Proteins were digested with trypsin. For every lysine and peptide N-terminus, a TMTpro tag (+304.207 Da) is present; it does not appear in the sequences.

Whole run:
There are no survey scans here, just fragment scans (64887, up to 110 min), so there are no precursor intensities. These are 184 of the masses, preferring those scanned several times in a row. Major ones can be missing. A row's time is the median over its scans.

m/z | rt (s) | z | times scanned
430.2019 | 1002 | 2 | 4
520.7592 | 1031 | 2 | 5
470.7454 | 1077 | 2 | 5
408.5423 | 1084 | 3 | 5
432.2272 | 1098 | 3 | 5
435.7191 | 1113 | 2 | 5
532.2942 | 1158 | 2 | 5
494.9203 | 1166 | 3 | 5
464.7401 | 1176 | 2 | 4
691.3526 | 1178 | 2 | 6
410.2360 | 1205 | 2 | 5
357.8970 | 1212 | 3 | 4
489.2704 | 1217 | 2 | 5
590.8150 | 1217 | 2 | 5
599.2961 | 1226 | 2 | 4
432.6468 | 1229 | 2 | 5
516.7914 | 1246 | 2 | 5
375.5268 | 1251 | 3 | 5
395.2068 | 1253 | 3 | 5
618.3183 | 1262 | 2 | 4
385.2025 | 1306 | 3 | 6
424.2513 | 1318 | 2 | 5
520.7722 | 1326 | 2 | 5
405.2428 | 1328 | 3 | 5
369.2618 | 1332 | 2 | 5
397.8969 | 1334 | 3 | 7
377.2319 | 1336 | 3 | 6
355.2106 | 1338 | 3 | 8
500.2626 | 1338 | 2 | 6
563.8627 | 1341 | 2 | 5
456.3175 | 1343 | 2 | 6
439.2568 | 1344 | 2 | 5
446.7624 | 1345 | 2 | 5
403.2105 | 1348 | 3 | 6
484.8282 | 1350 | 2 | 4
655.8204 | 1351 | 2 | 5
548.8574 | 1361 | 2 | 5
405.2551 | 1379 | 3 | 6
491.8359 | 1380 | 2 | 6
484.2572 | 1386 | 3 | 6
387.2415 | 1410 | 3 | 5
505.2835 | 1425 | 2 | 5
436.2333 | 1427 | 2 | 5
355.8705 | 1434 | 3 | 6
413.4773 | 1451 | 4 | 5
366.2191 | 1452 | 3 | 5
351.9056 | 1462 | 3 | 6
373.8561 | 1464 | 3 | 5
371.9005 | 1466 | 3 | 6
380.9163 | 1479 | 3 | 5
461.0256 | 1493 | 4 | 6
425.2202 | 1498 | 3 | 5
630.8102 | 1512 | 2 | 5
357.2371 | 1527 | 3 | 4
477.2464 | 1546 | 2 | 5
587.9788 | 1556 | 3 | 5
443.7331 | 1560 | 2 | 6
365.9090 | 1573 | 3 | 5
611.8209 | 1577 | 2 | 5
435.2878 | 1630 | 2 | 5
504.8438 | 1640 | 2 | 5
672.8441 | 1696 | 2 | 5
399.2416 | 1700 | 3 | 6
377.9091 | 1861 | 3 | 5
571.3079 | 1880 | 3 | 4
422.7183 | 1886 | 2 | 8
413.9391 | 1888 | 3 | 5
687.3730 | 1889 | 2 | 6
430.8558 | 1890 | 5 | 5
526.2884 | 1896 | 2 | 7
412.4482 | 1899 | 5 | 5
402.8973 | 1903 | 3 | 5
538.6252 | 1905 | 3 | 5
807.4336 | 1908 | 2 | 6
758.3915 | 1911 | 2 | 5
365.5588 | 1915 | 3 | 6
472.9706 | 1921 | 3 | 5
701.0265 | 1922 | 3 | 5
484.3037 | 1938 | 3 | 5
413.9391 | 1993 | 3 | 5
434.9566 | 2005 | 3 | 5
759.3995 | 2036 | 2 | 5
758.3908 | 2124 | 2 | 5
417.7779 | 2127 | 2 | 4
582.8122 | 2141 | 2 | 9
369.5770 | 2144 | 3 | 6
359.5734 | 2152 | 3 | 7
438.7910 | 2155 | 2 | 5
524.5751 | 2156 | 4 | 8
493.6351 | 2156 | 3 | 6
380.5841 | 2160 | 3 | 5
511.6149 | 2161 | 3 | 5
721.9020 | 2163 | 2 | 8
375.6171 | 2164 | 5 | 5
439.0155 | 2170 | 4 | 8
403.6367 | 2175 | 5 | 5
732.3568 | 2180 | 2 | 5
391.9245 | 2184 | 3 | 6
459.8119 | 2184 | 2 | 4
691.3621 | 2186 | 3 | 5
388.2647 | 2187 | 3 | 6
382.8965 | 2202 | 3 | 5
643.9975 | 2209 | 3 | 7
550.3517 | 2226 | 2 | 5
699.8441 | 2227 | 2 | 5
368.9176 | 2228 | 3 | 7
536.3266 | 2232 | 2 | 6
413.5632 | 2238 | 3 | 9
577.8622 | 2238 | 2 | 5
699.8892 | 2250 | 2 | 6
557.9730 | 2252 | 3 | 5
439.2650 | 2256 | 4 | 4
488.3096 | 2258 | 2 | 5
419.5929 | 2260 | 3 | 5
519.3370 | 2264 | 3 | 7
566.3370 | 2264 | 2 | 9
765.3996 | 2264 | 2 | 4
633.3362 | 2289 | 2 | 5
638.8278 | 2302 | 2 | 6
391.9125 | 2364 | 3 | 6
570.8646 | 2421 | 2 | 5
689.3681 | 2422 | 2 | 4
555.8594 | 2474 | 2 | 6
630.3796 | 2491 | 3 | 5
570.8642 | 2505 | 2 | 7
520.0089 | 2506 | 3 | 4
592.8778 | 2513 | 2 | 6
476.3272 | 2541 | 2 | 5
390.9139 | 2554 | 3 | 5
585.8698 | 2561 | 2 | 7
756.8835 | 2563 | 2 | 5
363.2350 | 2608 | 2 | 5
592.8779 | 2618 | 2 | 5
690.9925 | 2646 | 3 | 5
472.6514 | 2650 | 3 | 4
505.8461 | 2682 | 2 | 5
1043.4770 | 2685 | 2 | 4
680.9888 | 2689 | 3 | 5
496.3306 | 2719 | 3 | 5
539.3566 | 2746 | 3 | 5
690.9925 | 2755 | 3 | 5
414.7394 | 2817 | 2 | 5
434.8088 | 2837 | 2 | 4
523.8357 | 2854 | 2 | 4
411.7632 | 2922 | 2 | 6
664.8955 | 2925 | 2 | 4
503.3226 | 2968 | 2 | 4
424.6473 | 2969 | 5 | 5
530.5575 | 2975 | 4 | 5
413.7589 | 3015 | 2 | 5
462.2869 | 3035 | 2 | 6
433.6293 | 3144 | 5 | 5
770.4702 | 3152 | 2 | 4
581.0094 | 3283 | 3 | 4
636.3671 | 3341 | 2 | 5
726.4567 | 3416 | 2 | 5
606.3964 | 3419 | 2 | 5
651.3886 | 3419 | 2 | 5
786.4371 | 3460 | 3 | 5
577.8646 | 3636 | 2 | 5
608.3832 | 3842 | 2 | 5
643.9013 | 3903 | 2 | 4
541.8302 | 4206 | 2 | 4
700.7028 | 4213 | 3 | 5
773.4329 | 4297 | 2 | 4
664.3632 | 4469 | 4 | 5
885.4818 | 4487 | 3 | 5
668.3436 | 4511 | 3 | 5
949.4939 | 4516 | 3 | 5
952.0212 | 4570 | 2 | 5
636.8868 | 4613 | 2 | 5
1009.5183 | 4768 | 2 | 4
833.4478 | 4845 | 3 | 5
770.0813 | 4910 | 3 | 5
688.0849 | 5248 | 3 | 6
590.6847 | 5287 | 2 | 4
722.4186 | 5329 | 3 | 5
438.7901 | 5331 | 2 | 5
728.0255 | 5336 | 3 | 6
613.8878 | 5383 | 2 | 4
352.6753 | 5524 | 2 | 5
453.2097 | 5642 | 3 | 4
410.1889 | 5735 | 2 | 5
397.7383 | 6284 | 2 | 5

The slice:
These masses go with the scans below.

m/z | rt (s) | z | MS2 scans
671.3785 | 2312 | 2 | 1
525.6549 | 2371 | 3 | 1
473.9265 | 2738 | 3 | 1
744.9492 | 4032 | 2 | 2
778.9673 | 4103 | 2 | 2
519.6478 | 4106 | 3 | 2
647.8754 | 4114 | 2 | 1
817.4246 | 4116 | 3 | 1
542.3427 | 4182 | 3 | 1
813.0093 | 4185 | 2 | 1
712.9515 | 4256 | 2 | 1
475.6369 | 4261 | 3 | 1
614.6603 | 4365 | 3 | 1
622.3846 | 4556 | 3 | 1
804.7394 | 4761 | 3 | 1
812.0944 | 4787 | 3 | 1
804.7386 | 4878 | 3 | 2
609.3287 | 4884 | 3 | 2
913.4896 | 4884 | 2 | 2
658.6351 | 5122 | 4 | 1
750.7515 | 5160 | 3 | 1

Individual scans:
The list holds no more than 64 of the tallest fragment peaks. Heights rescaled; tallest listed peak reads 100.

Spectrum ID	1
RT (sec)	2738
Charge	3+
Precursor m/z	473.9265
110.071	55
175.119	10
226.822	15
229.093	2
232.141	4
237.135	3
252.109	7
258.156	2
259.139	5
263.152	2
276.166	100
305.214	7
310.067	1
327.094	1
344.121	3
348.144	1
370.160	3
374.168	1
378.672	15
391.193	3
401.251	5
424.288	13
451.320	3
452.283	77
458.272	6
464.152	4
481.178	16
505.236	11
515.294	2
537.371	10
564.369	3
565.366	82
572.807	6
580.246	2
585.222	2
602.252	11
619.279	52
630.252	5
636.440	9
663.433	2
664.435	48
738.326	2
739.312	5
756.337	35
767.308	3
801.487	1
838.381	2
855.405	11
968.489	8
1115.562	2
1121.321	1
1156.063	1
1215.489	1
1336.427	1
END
Top hit: FLVHNNDTR
Estimated probability: 0.99
Marked peaks: imm. H (110.071), y1 (175.119), internal-NN (229.093), internal-VH (237.135), internal-HN (252.109), y2-H2O (258.156), y2-NH3 (259.139), y2 (276.166), intact tag (305.214), internal-NND (344.121), y6-NH3(2+) (370.160), y3-NH3 (374.168), y6(2+) (378.672), y3 (391.193), b4(2+) (401.251), a1 (424.288), b1 (452.283), b5(2+) (458.272), internal-HNND (481.178), y4 (505.236), b6(2+) (515.294), a2 (537.371), b2 (565.366), b7(2+) (572.807), y5-NH3 (602.252), y5 (619.279), a3 (636.440), b3 (664.435), y6-H2O (738.326), y6-NH3 (739.312), y6 (756.337), b4 (801.487), y7-NH3 (838.381), y7 (855.405), y8 (968.489)

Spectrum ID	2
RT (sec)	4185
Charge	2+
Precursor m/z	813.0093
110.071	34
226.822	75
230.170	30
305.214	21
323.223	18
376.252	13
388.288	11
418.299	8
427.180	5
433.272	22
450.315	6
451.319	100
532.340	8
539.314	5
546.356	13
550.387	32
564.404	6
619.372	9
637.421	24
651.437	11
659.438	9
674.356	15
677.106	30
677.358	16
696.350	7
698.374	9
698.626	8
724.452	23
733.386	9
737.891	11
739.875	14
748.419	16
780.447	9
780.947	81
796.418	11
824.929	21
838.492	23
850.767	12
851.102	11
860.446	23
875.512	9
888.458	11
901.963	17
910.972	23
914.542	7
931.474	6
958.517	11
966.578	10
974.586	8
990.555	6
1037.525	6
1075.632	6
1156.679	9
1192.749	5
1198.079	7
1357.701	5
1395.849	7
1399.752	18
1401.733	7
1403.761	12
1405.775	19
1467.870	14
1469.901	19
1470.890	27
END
Top hit: QLISEVTVK
Estimated probability: 0.99
Marked peaks: intact tag (305.214), b1 (433.272), y1 (451.319), b2 (546.356), y2 (550.387), y3 (651.437), b3 (659.438), b5 (875.512), y6 (966.578), b6 (974.586), b7 (1075.632), b8-H2O (1156.679), y8 (1192.749)

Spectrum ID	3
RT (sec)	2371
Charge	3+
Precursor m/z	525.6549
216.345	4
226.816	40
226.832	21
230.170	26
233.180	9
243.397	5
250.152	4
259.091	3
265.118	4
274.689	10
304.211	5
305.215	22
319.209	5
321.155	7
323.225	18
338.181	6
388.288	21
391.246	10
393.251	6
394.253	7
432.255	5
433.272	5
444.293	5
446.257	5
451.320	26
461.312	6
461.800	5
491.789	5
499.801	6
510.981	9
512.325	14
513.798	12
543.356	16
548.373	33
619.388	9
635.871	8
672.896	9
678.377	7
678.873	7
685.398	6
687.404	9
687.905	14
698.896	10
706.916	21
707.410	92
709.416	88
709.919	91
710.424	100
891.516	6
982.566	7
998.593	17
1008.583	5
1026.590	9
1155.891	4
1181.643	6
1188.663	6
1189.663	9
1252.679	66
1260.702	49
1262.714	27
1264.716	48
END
Top hit: not identified

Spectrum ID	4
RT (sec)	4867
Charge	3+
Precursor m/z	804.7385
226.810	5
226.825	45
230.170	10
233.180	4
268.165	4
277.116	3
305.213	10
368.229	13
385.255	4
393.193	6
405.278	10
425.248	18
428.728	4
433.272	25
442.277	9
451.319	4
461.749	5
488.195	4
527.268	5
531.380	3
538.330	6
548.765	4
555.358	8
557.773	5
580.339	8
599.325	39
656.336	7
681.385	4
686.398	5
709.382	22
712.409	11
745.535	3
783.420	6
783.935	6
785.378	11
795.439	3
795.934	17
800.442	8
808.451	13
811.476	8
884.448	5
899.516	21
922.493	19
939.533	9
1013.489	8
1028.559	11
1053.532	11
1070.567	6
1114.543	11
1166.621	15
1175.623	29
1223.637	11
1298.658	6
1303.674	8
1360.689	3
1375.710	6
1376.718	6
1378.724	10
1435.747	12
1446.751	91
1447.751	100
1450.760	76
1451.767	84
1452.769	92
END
Top hit: GFM[Oxidation]EVETPMMQVIPGGAAAR
Estimated probability: 0.90
Marked peaks: intact tag (305.213), y7 (599.325), b3 (656.336), y8 (712.409), b4 (785.378), y9 (811.476), b5 (884.448), y10 (939.533), b6 (1013.489), y11 (1070.567), b7 (1114.543), y13 (1298.658)

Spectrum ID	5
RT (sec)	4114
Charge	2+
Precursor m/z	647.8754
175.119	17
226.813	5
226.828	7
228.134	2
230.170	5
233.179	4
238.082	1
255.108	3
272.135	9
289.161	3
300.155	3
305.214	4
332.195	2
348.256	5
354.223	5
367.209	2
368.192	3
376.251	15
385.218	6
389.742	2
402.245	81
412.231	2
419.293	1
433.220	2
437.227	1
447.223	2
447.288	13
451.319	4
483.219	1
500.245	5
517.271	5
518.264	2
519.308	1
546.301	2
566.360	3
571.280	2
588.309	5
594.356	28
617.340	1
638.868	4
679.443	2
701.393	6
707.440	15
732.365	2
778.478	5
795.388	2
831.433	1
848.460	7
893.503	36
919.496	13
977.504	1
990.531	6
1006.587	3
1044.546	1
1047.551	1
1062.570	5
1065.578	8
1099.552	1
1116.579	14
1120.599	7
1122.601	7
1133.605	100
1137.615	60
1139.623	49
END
Top hit: AAFIADLNR
Estimated probability: 0.99
Marked peaks: y1 (175.119), internal-LN (228.134), y2-NH3 (272.135), y2 (289.161), internal-IAD (300.155), intact tag (305.214), internal-AFI (332.195), a1 (348.256), b1 (376.251), y3-NH3 (385.218), y3 (402.245), a2 (419.293), internal-FIAD (447.223), b2 (447.288), y4-NH3 (500.245), y4 (517.271), a3 (566.360), y5-NH3 (571.280), y5 (588.309), b3 (594.356), p-H2O(2+) (638.868), a4 (679.443), y6 (701.393), b4 (707.440), b5 (778.478), y7-NH3 (831.433), y7 (848.460), b6 (893.503), y8 (919.496), b7 (1006.587)

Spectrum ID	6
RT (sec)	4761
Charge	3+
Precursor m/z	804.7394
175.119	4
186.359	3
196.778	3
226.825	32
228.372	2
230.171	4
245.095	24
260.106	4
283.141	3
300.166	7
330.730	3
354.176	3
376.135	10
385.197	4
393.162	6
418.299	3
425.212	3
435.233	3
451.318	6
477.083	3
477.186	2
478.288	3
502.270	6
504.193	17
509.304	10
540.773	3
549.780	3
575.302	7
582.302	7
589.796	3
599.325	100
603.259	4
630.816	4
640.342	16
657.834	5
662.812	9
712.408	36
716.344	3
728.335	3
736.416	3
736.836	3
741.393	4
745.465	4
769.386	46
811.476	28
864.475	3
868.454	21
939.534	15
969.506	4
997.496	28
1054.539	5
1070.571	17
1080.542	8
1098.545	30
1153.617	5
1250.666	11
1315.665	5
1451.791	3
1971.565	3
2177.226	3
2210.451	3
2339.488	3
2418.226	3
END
The same precursor as scan 4, but 2 min earlier. A modification may sit on another residue here, which would move the fragments between the two sites. Shared peaks include that scan's y7, y8, y9, y10 and y11.
Top hit: GFMEVETPM[Oxidation]MQVIPGGAAAR
Estimated probability: 0.90
Runners-up: GFMEVETP[Oxidation]MMQVIPGGAAAR, probability 0.05
Too few site-determining ions to place the modification firmly.
Marked peaks, taking the likeliest candidate: y1 (175.119), internal-PM[Oxidation] (245.095), internal-MQ (260.106), internal-PGGA (283.141), y7(2+) (300.166), internal-PGGAA (354.176), internal-PM[Oxidation]M (376.135), internal-PGGAAA (425.212), y6 (502.270), internal-PM[Oxidation]MQ (504.193), b2 (509.304), y7-NH3 (582.302), y7 (599.325), internal-PM[Oxidation]MQV (603.259), b3 (640.342), y13(2+) (657.834), y8 (712.408), internal-PM[Oxidation]MQVI (716.344), a4 (741.393), b4 (769.386), y9 (811.476), b5 (868.454), y10 (939.534), a6 (969.506), b6 (997.496), y11 (1070.571), b7-H2O (1080.542), b7 (1098.545), y12-CH4SO (1153.617), y13-CH4SO (1250.666)

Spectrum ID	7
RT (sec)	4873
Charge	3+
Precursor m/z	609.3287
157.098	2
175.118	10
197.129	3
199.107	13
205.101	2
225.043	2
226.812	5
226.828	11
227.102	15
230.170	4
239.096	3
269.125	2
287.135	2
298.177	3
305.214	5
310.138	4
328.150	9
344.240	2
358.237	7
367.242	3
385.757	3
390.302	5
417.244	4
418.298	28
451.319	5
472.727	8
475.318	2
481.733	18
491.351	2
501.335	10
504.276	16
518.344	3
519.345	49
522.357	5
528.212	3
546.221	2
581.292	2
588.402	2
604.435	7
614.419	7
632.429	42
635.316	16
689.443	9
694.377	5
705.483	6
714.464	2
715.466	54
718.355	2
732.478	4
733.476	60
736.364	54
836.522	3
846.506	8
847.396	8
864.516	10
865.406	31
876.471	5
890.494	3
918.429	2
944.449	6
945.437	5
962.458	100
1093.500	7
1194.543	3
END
Top hit: LTLTMPETMSIER
Estimated probability: 0.99
Marked peaks: y1 (175.118), internal-PE-CO (199.107), internal-PE (227.102), y2-NH3 (287.135), intact tag (305.214), internal-PET-H2O (310.138), internal-PET (328.150), a1 (390.302), y3 (417.244), b1 (418.298), y8-H2O(2+) (472.727), y8(2+) (481.733), a2 (491.351), b2-H2O (501.335), y4 (504.276), b2 (519.345), internal-PETMS (546.221), a3 (604.435), b3-H2O (614.419), b3 (632.429), y5 (635.316), a4 (705.483), b4-H2O (715.466), y6-H2O (718.355), b4 (733.476), y6 (736.364), a5 (836.522), b5-H2O (846.506), y7-H2O (847.396), b5 (864.516), y7 (865.406), y8-H2O (944.449), y8-NH3 (945.437), y8 (962.458), y9 (1093.500), y10 (1194.543)

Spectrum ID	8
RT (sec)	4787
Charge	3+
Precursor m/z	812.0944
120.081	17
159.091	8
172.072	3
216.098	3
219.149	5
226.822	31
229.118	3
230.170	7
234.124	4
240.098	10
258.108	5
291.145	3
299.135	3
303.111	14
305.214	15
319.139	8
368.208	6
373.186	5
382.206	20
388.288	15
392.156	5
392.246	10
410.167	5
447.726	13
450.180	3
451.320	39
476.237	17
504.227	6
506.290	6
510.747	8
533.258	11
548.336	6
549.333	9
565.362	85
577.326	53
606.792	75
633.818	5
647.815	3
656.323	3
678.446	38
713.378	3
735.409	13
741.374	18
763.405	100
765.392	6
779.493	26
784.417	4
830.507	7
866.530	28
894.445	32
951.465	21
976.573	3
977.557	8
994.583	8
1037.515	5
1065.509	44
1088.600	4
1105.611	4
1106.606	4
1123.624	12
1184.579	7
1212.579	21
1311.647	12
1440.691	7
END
Top hit: SGGAWMGNFVEQSTLNK
Estimated probability: 0.99
Marked peaks: imm. F (120.081), imm. W (159.091), internal-GN (172.072), internal-QS (216.098), internal-VE (229.118), internal-EQ-H2O (240.098), internal-EQ (258.108), internal-MGN (303.111), intact tag (305.214), internal-GNF (319.139), b1 (392.246), internal-MGNF (450.180), y1 (451.320), b3 (506.290), y2-NH3 (548.336), a4 (549.333), y2 (565.362), b4 (577.326), y3 (678.446), a5 (735.409), b5 (763.405), y4 (779.493), y5 (866.530), b6 (894.445), b7 (951.465), y6-H2O (976.573), y6-NH3 (977.557), y6 (994.583), a8 (1037.515), b8 (1065.509), y7-H2O (1105.611), y7-NH3 (1106.606), y7 (1123.624), a9 (1184.579), b9 (1212.579), b10 (1311.647), b11 (1440.691)

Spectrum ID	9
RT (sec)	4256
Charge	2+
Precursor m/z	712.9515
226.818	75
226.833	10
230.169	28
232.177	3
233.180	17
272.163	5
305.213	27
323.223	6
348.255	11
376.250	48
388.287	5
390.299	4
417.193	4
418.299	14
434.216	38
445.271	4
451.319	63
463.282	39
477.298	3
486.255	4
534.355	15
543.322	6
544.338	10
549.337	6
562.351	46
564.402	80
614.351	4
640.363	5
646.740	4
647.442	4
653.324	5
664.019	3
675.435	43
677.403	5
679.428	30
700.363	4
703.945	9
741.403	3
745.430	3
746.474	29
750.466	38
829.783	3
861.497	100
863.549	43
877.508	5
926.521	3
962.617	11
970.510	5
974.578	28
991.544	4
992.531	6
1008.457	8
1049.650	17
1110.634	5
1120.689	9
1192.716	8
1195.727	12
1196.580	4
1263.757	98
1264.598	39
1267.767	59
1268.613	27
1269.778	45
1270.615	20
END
Top hit: ASVLADIK
Estimated probability: 0.99
Marked peaks: intact tag (305.213), a1 (348.255), b1 (376.250), b2-H2O (445.271), y1 (451.319), b2 (463.282), a3 (534.355), b3-H2O (544.338), b3 (562.351), y2 (564.402), a4 (647.442), b4 (675.435), y3 (679.428), p-H2O(2+) (703.945), b5 (746.474), y4 (750.466), b6 (861.497), y5 (863.549), y6 (962.617), b7 (974.578), y7 (1049.650)
Probable second peptide in the scan: LMQSLDQMR, charge 2, m/z 713.38; its peaks: y3 (434.216), b2 (549.337), b5 (877.508), b6 (992.531), y8 (1008.457)

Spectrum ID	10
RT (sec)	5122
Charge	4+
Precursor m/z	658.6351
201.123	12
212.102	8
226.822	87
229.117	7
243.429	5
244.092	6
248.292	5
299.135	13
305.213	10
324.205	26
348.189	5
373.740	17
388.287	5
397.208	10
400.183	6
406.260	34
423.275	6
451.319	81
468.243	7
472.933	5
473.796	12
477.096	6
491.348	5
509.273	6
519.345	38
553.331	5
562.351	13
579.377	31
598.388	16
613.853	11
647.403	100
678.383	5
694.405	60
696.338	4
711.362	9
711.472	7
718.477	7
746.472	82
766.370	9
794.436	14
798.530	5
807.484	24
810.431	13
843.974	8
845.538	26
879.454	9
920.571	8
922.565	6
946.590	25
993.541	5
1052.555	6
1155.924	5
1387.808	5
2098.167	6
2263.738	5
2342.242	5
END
Top hit: TIQVVTPNSPLGEALLDQK
Estimated probability: 0.99
Marked peaks: internal-VT (201.123), internal-PN (212.102), internal-LD (229.117), internal-DQ (244.092), internal-PNS (299.135), intact tag (305.213), internal-PLGE (397.208), internal-TPNS (400.183), b1 (406.260), y1 (451.319), internal-PLGEA (468.243), a2 (491.348), internal-PNSPL (509.273), b2 (519.345), y2-NH3 (562.351), y2 (579.377), b3 (647.403), y3 (694.405), a4 (718.477), b4 (746.472), y4 (807.484), b5 (845.538), y5 (920.571), b6 (946.590), y10 (1387.808)

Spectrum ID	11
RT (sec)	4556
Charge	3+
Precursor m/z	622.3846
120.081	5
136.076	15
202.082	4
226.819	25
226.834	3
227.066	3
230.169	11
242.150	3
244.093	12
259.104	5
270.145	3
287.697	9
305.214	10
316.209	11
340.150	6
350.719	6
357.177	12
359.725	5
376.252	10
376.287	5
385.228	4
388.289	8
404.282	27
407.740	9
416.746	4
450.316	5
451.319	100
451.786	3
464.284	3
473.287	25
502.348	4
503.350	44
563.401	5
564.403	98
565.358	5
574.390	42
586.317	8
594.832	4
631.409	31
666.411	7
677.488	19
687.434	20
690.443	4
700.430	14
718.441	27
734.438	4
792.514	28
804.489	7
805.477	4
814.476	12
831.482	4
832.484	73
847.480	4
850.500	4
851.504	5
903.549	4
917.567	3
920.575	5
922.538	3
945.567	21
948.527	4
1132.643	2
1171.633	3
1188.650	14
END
Top hit: VVAGSNLQDIIK
Estimated probability: 0.99
Marked peaks: internal-SN (202.082), internal-LQ (242.150), internal-QD (244.093), internal-GSN (259.104), intact tag (305.214), internal-LQD (357.177), a1 (376.287), b1 (404.282), y1 (451.319), y5-H2O(2+) (451.786), b2 (503.350), y2 (564.403), b3 (574.390), b4 (631.409), y3 (677.488), a5 (690.443), b5-H2O (700.430), b5 (718.441), y4 (792.514), a6 (804.489), b6-H2O (814.476), b6 (832.484), y5-NH3 (903.549), a7 (917.567), y5 (920.575), b7 (945.567), b9-NH3 (1171.633), b9 (1188.650)

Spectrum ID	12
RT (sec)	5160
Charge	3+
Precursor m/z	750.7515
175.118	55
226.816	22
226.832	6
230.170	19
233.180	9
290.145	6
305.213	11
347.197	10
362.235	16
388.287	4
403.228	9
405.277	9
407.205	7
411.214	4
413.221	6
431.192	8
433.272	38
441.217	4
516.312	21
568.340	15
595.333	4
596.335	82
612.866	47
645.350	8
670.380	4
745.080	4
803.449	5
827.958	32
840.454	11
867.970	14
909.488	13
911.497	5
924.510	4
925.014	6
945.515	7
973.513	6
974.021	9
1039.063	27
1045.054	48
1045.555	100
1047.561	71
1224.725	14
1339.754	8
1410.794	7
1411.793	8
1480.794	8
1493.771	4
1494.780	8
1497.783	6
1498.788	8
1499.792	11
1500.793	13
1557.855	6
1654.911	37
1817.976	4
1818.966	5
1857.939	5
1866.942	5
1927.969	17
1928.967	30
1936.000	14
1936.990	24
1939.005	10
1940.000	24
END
Top hit: GAYPFADFKEIIDR
Estimated probability: 0.99
Marked peaks: y1 (175.118), y2 (290.145), intact tag (305.213), b1 (362.235), y3 (403.228), a2 (405.277), internal-PFAD (431.192), b2 (433.272), y4 (516.312), a3 (568.340), b3 (596.335), y7(2+) (612.866), y5 (645.350), y8(2+) (670.380), p-NH3(3+) (745.080), b9(2+) (803.449), y11(2+) (827.958), b5 (840.454), b10(2+) (867.970), y12(2+) (909.488), b6 (911.497), b11(2+) (924.510), b11(2+) 13C (925.014), y7 (1224.725), y8 (1339.754), y9 (1410.794), y9 13C (1411.793), y10 (1557.855), y11 (1654.911), y12 (1817.976), y12 13C (1818.966)

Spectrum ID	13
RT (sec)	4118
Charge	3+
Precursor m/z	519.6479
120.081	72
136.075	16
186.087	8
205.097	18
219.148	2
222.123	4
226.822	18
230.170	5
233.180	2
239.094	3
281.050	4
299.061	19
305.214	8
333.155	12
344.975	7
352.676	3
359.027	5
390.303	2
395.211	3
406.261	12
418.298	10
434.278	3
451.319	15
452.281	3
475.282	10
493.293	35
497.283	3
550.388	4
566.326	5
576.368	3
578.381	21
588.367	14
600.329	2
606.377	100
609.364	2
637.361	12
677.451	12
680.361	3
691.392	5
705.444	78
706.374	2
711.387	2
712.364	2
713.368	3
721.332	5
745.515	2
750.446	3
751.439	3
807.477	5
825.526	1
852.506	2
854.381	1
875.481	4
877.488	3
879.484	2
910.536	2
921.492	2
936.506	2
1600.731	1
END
Top hit: FNAIGEAVK
Estimated probability: 0.99
Marked peaks: imm. F (120.081), intact tag (305.214), y1 (451.319), b1 (452.281), y2 (550.388), b2 (566.326), a3 (609.364), b3 (637.361), b4 (750.446), b5 (807.477), b6 (936.506)

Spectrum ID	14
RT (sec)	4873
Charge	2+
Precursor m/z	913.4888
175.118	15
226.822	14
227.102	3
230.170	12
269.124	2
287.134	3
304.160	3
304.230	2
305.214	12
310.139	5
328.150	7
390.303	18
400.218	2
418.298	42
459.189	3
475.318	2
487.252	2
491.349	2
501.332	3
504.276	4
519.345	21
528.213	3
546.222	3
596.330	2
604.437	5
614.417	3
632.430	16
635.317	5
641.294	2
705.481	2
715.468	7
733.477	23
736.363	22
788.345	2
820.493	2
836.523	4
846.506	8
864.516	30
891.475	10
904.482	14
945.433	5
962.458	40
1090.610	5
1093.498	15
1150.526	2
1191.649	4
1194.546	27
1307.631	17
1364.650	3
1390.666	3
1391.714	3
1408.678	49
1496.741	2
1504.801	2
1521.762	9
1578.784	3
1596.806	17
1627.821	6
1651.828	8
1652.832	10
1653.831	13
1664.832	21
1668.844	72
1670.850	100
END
The same neutral mass as scan 7, at another charge and at about the same time. Shared peaks include scan 7's b5, y1, y4, y5, y6, y8, y9 and y10.
Top hit: LTLTMPETMSIER
Estimated probability: 0.99
Marked peaks: y1 (175.118), internal-PE (227.102), y2-NH3 (287.134), y2 (304.160), intact tag (305.214), internal-PET-H2O (310.139), internal-PET (328.150), a1 (390.303), y3-NH3 (400.218), b1 (418.298), internal-TMPE (459.189), y4-NH3 (487.252), a2 (491.349), b2-H2O (501.332), y4 (504.276), b2 (519.345), internal-PETMS (546.222), a3 (604.437), b3-H2O (614.417), b3 (632.430), y5 (635.317), a4 (705.481), b4-H2O (715.468), b4 (733.477), y6 (736.363), a5 (836.523), b5-H2O (846.506), b5 (864.516), p-H2O(2+) (904.482), y8-NH3 (945.433), y8 (962.458), b7 (1090.610), y9 (1093.498), b8 (1191.649), y10 (1194.546), y11 (1307.631), y12-H2O (1390.666), b10-H2O (1391.714), y12 (1408.678), b11-H2O (1504.801)

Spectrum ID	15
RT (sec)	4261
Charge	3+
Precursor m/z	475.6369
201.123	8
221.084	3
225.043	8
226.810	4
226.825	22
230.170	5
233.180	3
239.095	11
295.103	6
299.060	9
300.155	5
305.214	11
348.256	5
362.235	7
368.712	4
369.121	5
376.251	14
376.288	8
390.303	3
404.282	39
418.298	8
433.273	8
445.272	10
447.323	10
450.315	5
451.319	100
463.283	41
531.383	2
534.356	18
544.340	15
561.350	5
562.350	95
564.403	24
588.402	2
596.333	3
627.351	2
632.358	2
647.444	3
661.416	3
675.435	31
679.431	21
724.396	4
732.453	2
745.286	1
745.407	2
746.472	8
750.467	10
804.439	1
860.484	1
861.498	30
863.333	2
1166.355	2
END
The same neutral mass as scan 9, at another charge and at about the same time. Recurring here: scan 9's b3, b4, b5, b6, y1, y2, y3 and y4.
Top hit: ASVLADIK
Estimated probability: 0.99
Marked peaks: internal-LAD (300.155), intact tag (305.214), a1 (348.256), b1 (376.251), b2-H2O (445.272), y1 (451.319), b2 (463.283), a3 (534.356), b3-H2O (544.340), b3 (562.350), y2 (564.403), a4 (647.444), y3-H2O (661.416), b4 (675.435), y3 (679.431), y4-H2O (732.453), b5 (746.472), y4 (750.467), b6 (861.498)

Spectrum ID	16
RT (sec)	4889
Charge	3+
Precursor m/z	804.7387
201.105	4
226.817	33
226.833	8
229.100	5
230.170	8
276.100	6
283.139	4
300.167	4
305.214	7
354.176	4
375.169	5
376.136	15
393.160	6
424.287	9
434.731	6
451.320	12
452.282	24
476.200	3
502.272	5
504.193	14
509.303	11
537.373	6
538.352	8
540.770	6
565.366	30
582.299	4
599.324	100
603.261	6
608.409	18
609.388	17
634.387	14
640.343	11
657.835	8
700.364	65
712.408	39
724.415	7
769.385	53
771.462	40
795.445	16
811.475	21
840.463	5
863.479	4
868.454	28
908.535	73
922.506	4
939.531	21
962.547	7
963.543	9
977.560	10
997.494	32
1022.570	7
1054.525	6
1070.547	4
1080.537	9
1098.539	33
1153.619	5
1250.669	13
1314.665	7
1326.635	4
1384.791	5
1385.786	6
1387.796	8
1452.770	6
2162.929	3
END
Same precursor as scan 4 and at about the same time. A modification may sit on another residue here, which would move the fragments between the two sites. The peaks in common include scan 4's y7, y8, y9 and y10.
Top hit: GFMEVETPMM[Oxidation]QVIPGGAAAR
Estimated probability: 0.90
Runners-up: GFMEVETPM[Oxidation]MQVIPGGAAAR, probability 0.05
Too few site-determining ions to place the modification firmly.
Marked peaks, taking the likeliest candidate: internal-PM-CO (201.105), internal-PM (229.100), internal-M[Oxidation]Q (276.100), internal-PGGA (283.139), y7(2+) (300.167), intact tag (305.214), internal-PGGAA (354.176), internal-M[Oxidation]QV (375.169), internal-PMM[Oxidation] (376.136), y6 (502.272), internal-PMM[Oxidation]Q (504.193), b2 (509.303), y7-NH3 (582.299), y7 (599.324), internal-PMM[Oxidation]QV (603.261), b3 (640.343), y13(2+) (657.835), y8 (712.408), b4 (769.385), y9 (811.475), a5 (840.463), b5 (868.454), y10-NH3 (922.506), y10 (939.531), b6 (997.494), y11-CH4SO (1022.570), a7 (1070.547), b7-H2O (1080.537), b7 (1098.539), y13-CH4SO (1250.669), y13 (1314.665), b9 (1326.635)

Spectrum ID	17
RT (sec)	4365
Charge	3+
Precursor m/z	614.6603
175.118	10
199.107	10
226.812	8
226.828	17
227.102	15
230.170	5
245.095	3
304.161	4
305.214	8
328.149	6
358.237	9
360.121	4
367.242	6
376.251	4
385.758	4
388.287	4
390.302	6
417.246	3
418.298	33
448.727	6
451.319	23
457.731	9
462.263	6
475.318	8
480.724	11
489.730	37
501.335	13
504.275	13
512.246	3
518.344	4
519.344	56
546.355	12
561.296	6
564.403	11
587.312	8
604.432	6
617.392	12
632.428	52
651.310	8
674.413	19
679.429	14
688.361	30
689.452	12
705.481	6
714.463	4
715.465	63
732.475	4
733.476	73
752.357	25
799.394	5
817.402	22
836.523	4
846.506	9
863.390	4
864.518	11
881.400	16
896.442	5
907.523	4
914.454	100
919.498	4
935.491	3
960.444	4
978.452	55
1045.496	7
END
Relative to scan 7, this peptide measures about 15.99 Da heavier. The peaks in common include scan 7's b1, b2, b3, b4, b5, y1, y3 and y4. Shifted by that mass, divided by the ion's charge: scan 7's y5 to 651.310, y6 to 752.357, y7 to 881.400, y8 to 978.452, y8(2+) to 489.730.
Top hit: LTLTMPETM[Oxidation]SIER
Estimated probability: 0.99
Marked peaks: y1 (175.118), internal-PE-CO (199.107), internal-PE (227.102), y2 (304.161), intact tag (305.214), internal-PET (328.149), a1 (390.302), y3 (417.246), b1 (418.298), y8-CH4SO(2+) (457.731), y8-H2O(2+) (480.724), y8(2+) (489.730), b2-H2O (501.335), y4 (504.275), b2 (519.344), y5-CH4SO (587.312), a3 (604.432), b3 (632.428), y5 (651.310), y6-CH4SO (688.361), a4 (705.481), b4-H2O (715.465), b4 (733.476), y6 (752.357), y7-CH4SO (817.402), a5 (836.523), b5-H2O (846.506), y7-H2O (863.390), b5 (864.518), y7 (881.400), y8-CH4SO (914.454), y8-H2O (960.444), y8 (978.452), y9-CH4SO (1045.496)
Probable second peptide in the scan: AVAAGM[Oxidation]NPMDLK, charge 3, m/z 614.67; its peaks: y1 (451.319), b2 (475.318), b3 (546.355), y2 (564.403), b4 (617.392), b5 (674.413), y3 (679.429), y5 (907.523), b7 (935.491)

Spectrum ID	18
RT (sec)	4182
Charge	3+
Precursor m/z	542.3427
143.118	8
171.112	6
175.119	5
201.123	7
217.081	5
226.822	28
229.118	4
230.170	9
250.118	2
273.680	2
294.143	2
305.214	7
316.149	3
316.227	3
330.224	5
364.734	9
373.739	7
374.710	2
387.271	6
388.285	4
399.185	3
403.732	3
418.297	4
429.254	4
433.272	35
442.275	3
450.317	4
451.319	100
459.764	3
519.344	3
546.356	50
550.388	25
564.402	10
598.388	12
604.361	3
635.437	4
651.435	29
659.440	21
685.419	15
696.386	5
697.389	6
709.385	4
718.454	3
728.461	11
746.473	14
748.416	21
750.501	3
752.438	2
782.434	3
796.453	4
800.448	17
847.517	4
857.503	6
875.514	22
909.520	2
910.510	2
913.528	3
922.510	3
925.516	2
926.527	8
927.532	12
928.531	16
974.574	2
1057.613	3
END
Same neutral mass as scan 2, at another charge and at about the same time. The peaks in common include that scan's b1, b2, b3, b5, b6, y1, y2 and y3.
Top hit: QLISEVTVK
Estimated probability: 0.99
Marked peaks: internal-IS (201.123), internal-SE (217.081), internal-EV (229.118), intact tag (305.214), internal-SEV (316.149), b1 (433.272), y1 (451.319), b2 (546.356), y2 (550.388), y3 (651.435), b3 (659.440), b4-H2O (728.461), b4 (746.473), y4 (750.501), a5 (847.517), b5-H2O (857.503), b5 (875.514), b6 (974.574), b7-H2O (1057.613)

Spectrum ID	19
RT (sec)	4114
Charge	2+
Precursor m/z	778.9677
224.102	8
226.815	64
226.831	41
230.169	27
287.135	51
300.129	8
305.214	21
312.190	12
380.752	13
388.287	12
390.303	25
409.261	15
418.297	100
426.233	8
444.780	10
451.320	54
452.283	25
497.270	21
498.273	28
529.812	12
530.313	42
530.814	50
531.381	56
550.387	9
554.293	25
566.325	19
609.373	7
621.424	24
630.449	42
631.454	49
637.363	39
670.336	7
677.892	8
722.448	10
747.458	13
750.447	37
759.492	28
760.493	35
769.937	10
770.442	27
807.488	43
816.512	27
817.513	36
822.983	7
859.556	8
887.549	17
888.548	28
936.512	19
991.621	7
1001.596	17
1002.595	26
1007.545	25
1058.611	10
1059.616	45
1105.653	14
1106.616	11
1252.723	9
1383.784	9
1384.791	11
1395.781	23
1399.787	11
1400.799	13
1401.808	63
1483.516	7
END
Same neutral mass as scan 13, at another charge and at about the same time. Recurring here: that scan's b1, b2, b3, b4, b6, y1 and y2.
Top hit: FNAIGEAVK
Estimated probability: 0.99
Marked peaks: intact tag (305.214), y1 (451.320), b1 (452.283), y2 (550.387), b2 (566.325), a3 (609.373), y3 (621.424), b3 (637.363), a4 (722.448), b4 (750.447), y5 (807.488), b6 (936.512), b7 (1007.545), y8 (1105.653), b8 (1106.616)

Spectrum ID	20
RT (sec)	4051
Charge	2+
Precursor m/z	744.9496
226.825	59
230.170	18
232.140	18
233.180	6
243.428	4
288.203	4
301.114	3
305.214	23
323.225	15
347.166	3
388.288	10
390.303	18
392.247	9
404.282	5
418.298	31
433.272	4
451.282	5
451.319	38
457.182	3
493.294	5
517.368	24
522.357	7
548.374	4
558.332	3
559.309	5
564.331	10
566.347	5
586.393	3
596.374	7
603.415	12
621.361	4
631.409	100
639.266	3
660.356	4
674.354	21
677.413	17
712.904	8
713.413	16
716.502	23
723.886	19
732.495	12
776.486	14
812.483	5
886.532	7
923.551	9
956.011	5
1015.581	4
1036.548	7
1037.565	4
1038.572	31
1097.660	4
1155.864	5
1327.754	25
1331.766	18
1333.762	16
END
Top hit: STALVFDK
Estimated probability: 0.99
Marked peaks: intact tag (305.214), b1 (392.247), y1 (451.319), b2 (493.294), b3 (564.331), y2 (566.347), b4 (677.413), y3 (713.413), b5 (776.486), y4 (812.483), b6 (923.551), b7 (1038.572), y7 (1097.660)

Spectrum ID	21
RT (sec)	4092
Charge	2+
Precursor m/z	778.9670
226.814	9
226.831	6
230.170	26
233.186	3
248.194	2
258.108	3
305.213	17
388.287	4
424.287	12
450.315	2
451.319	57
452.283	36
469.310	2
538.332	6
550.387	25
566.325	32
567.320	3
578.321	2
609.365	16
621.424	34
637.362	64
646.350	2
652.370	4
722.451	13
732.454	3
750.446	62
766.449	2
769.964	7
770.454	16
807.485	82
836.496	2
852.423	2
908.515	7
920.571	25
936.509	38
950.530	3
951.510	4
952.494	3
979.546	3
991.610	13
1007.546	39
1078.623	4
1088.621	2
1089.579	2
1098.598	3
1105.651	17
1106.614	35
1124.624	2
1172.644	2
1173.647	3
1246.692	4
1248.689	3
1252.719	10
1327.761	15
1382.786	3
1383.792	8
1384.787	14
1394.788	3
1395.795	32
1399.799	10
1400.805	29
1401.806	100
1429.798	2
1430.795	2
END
Same precursor as scan 19 and at about the same time. Shared peaks include that scan's b6, b7, b8, y1, y2, y3, y5 and y8.
Top hit: FNAIGEAVK
Estimated probability: 0.99
Marked peaks: internal-GEA (258.108), intact tag (305.213), a1 (424.287), y1 (451.319), b1 (452.283), a2 (538.332), y2 (550.387), b2 (566.325), a3 (609.365), y3 (621.424), b3 (637.362), a4 (722.451), y4-H2O (732.454), b4 (750.446), p-H2O(2+) (769.964), p-NH3(2+) (770.454), y5 (807.485), a6 (908.515), y6 (920.571), b6 (936.509), a7 (979.546), y7 (991.610), b7 (1007.546), a8 (1078.623), b8-NH3 (1089.579), y8 (1105.651), b8 (1106.614)

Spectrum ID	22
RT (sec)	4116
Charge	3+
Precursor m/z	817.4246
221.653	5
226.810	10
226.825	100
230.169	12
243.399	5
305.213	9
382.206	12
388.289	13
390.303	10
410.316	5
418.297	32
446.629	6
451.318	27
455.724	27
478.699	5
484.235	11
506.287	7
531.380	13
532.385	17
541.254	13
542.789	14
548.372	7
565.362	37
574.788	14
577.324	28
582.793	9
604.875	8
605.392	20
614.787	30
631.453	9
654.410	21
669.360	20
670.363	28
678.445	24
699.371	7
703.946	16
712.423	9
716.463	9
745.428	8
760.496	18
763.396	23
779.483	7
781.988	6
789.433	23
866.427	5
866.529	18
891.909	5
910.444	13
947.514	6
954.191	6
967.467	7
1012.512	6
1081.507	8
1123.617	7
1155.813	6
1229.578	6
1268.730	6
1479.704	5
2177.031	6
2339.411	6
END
Relative to scan 8, this peptide measures about 15.99 Da heavier. Recurring here: that scan's b4, b5, y1, y2, y3, y4, y5 and y7. Moved by the same mass: that scan's b6 to 910.444, b7 to 967.467, b8 to 1081.507.
Top hit: SGGAWM[Oxidation]GNFVEQSTLNK
Estimated probability: 0.99
Marked peaks: intact tag (305.213), y1 (451.318), b3 (506.287), y2 (565.362), b4 (577.324), y3 (678.445), b5 (763.396), y4 (779.483), y5 (866.529), b6 (910.444), b7 (967.467), b8 (1081.507), y7 (1123.617)

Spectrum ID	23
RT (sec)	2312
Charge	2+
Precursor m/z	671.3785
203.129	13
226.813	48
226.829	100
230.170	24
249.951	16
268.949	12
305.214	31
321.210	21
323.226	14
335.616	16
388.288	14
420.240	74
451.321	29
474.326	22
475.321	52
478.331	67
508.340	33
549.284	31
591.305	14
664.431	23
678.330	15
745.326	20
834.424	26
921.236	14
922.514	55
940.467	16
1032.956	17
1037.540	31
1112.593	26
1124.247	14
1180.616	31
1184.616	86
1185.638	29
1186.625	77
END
Top hit: N[Deamidated]EEGVGK
Estimated probability: 0.98
Marked peaks: intact tag (305.214), b1 (420.240), y1 (451.321), y2 (508.340), b2 (549.284), y4 (664.431), b3 (678.330), b5 (834.424), y6 (922.514)

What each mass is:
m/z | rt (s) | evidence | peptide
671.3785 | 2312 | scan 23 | N[Deamidated]EEGVGK
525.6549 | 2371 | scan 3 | unknown
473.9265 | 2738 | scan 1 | FLVHNNDTR
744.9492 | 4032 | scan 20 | STALVFDK
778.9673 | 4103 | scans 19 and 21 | FNAIGEAVK
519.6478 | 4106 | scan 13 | FNAIGEAVK
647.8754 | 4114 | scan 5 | AAFIADLNR
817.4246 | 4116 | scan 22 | SGGAWM[Oxidation]GNFVEQSTLNK
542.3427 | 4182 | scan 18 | QLISEVTVK
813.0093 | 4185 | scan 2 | QLISEVTVK
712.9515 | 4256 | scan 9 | ASVLADIK
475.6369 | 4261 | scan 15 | ASVLADIK
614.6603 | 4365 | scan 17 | LTLTMPETM[Oxidation]SIER
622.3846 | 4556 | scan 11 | VVAGSNLQDIIK
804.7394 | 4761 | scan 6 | GFMEVETPM[Oxidation]MQVIPGGAAAR (site uncertain)
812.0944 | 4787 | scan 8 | SGGAWMGNFVEQSTLNK
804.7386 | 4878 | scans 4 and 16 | GFMEVETPMM[Oxidation]QVIPGGAAAR (site uncertain)
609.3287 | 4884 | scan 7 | LTLTMPETMSIER
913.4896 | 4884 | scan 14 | LTLTMPETMSIER
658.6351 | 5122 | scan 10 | TIQVVTPNSPLGEALLDQK
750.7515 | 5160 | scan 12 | GAYPFADFKEIIDR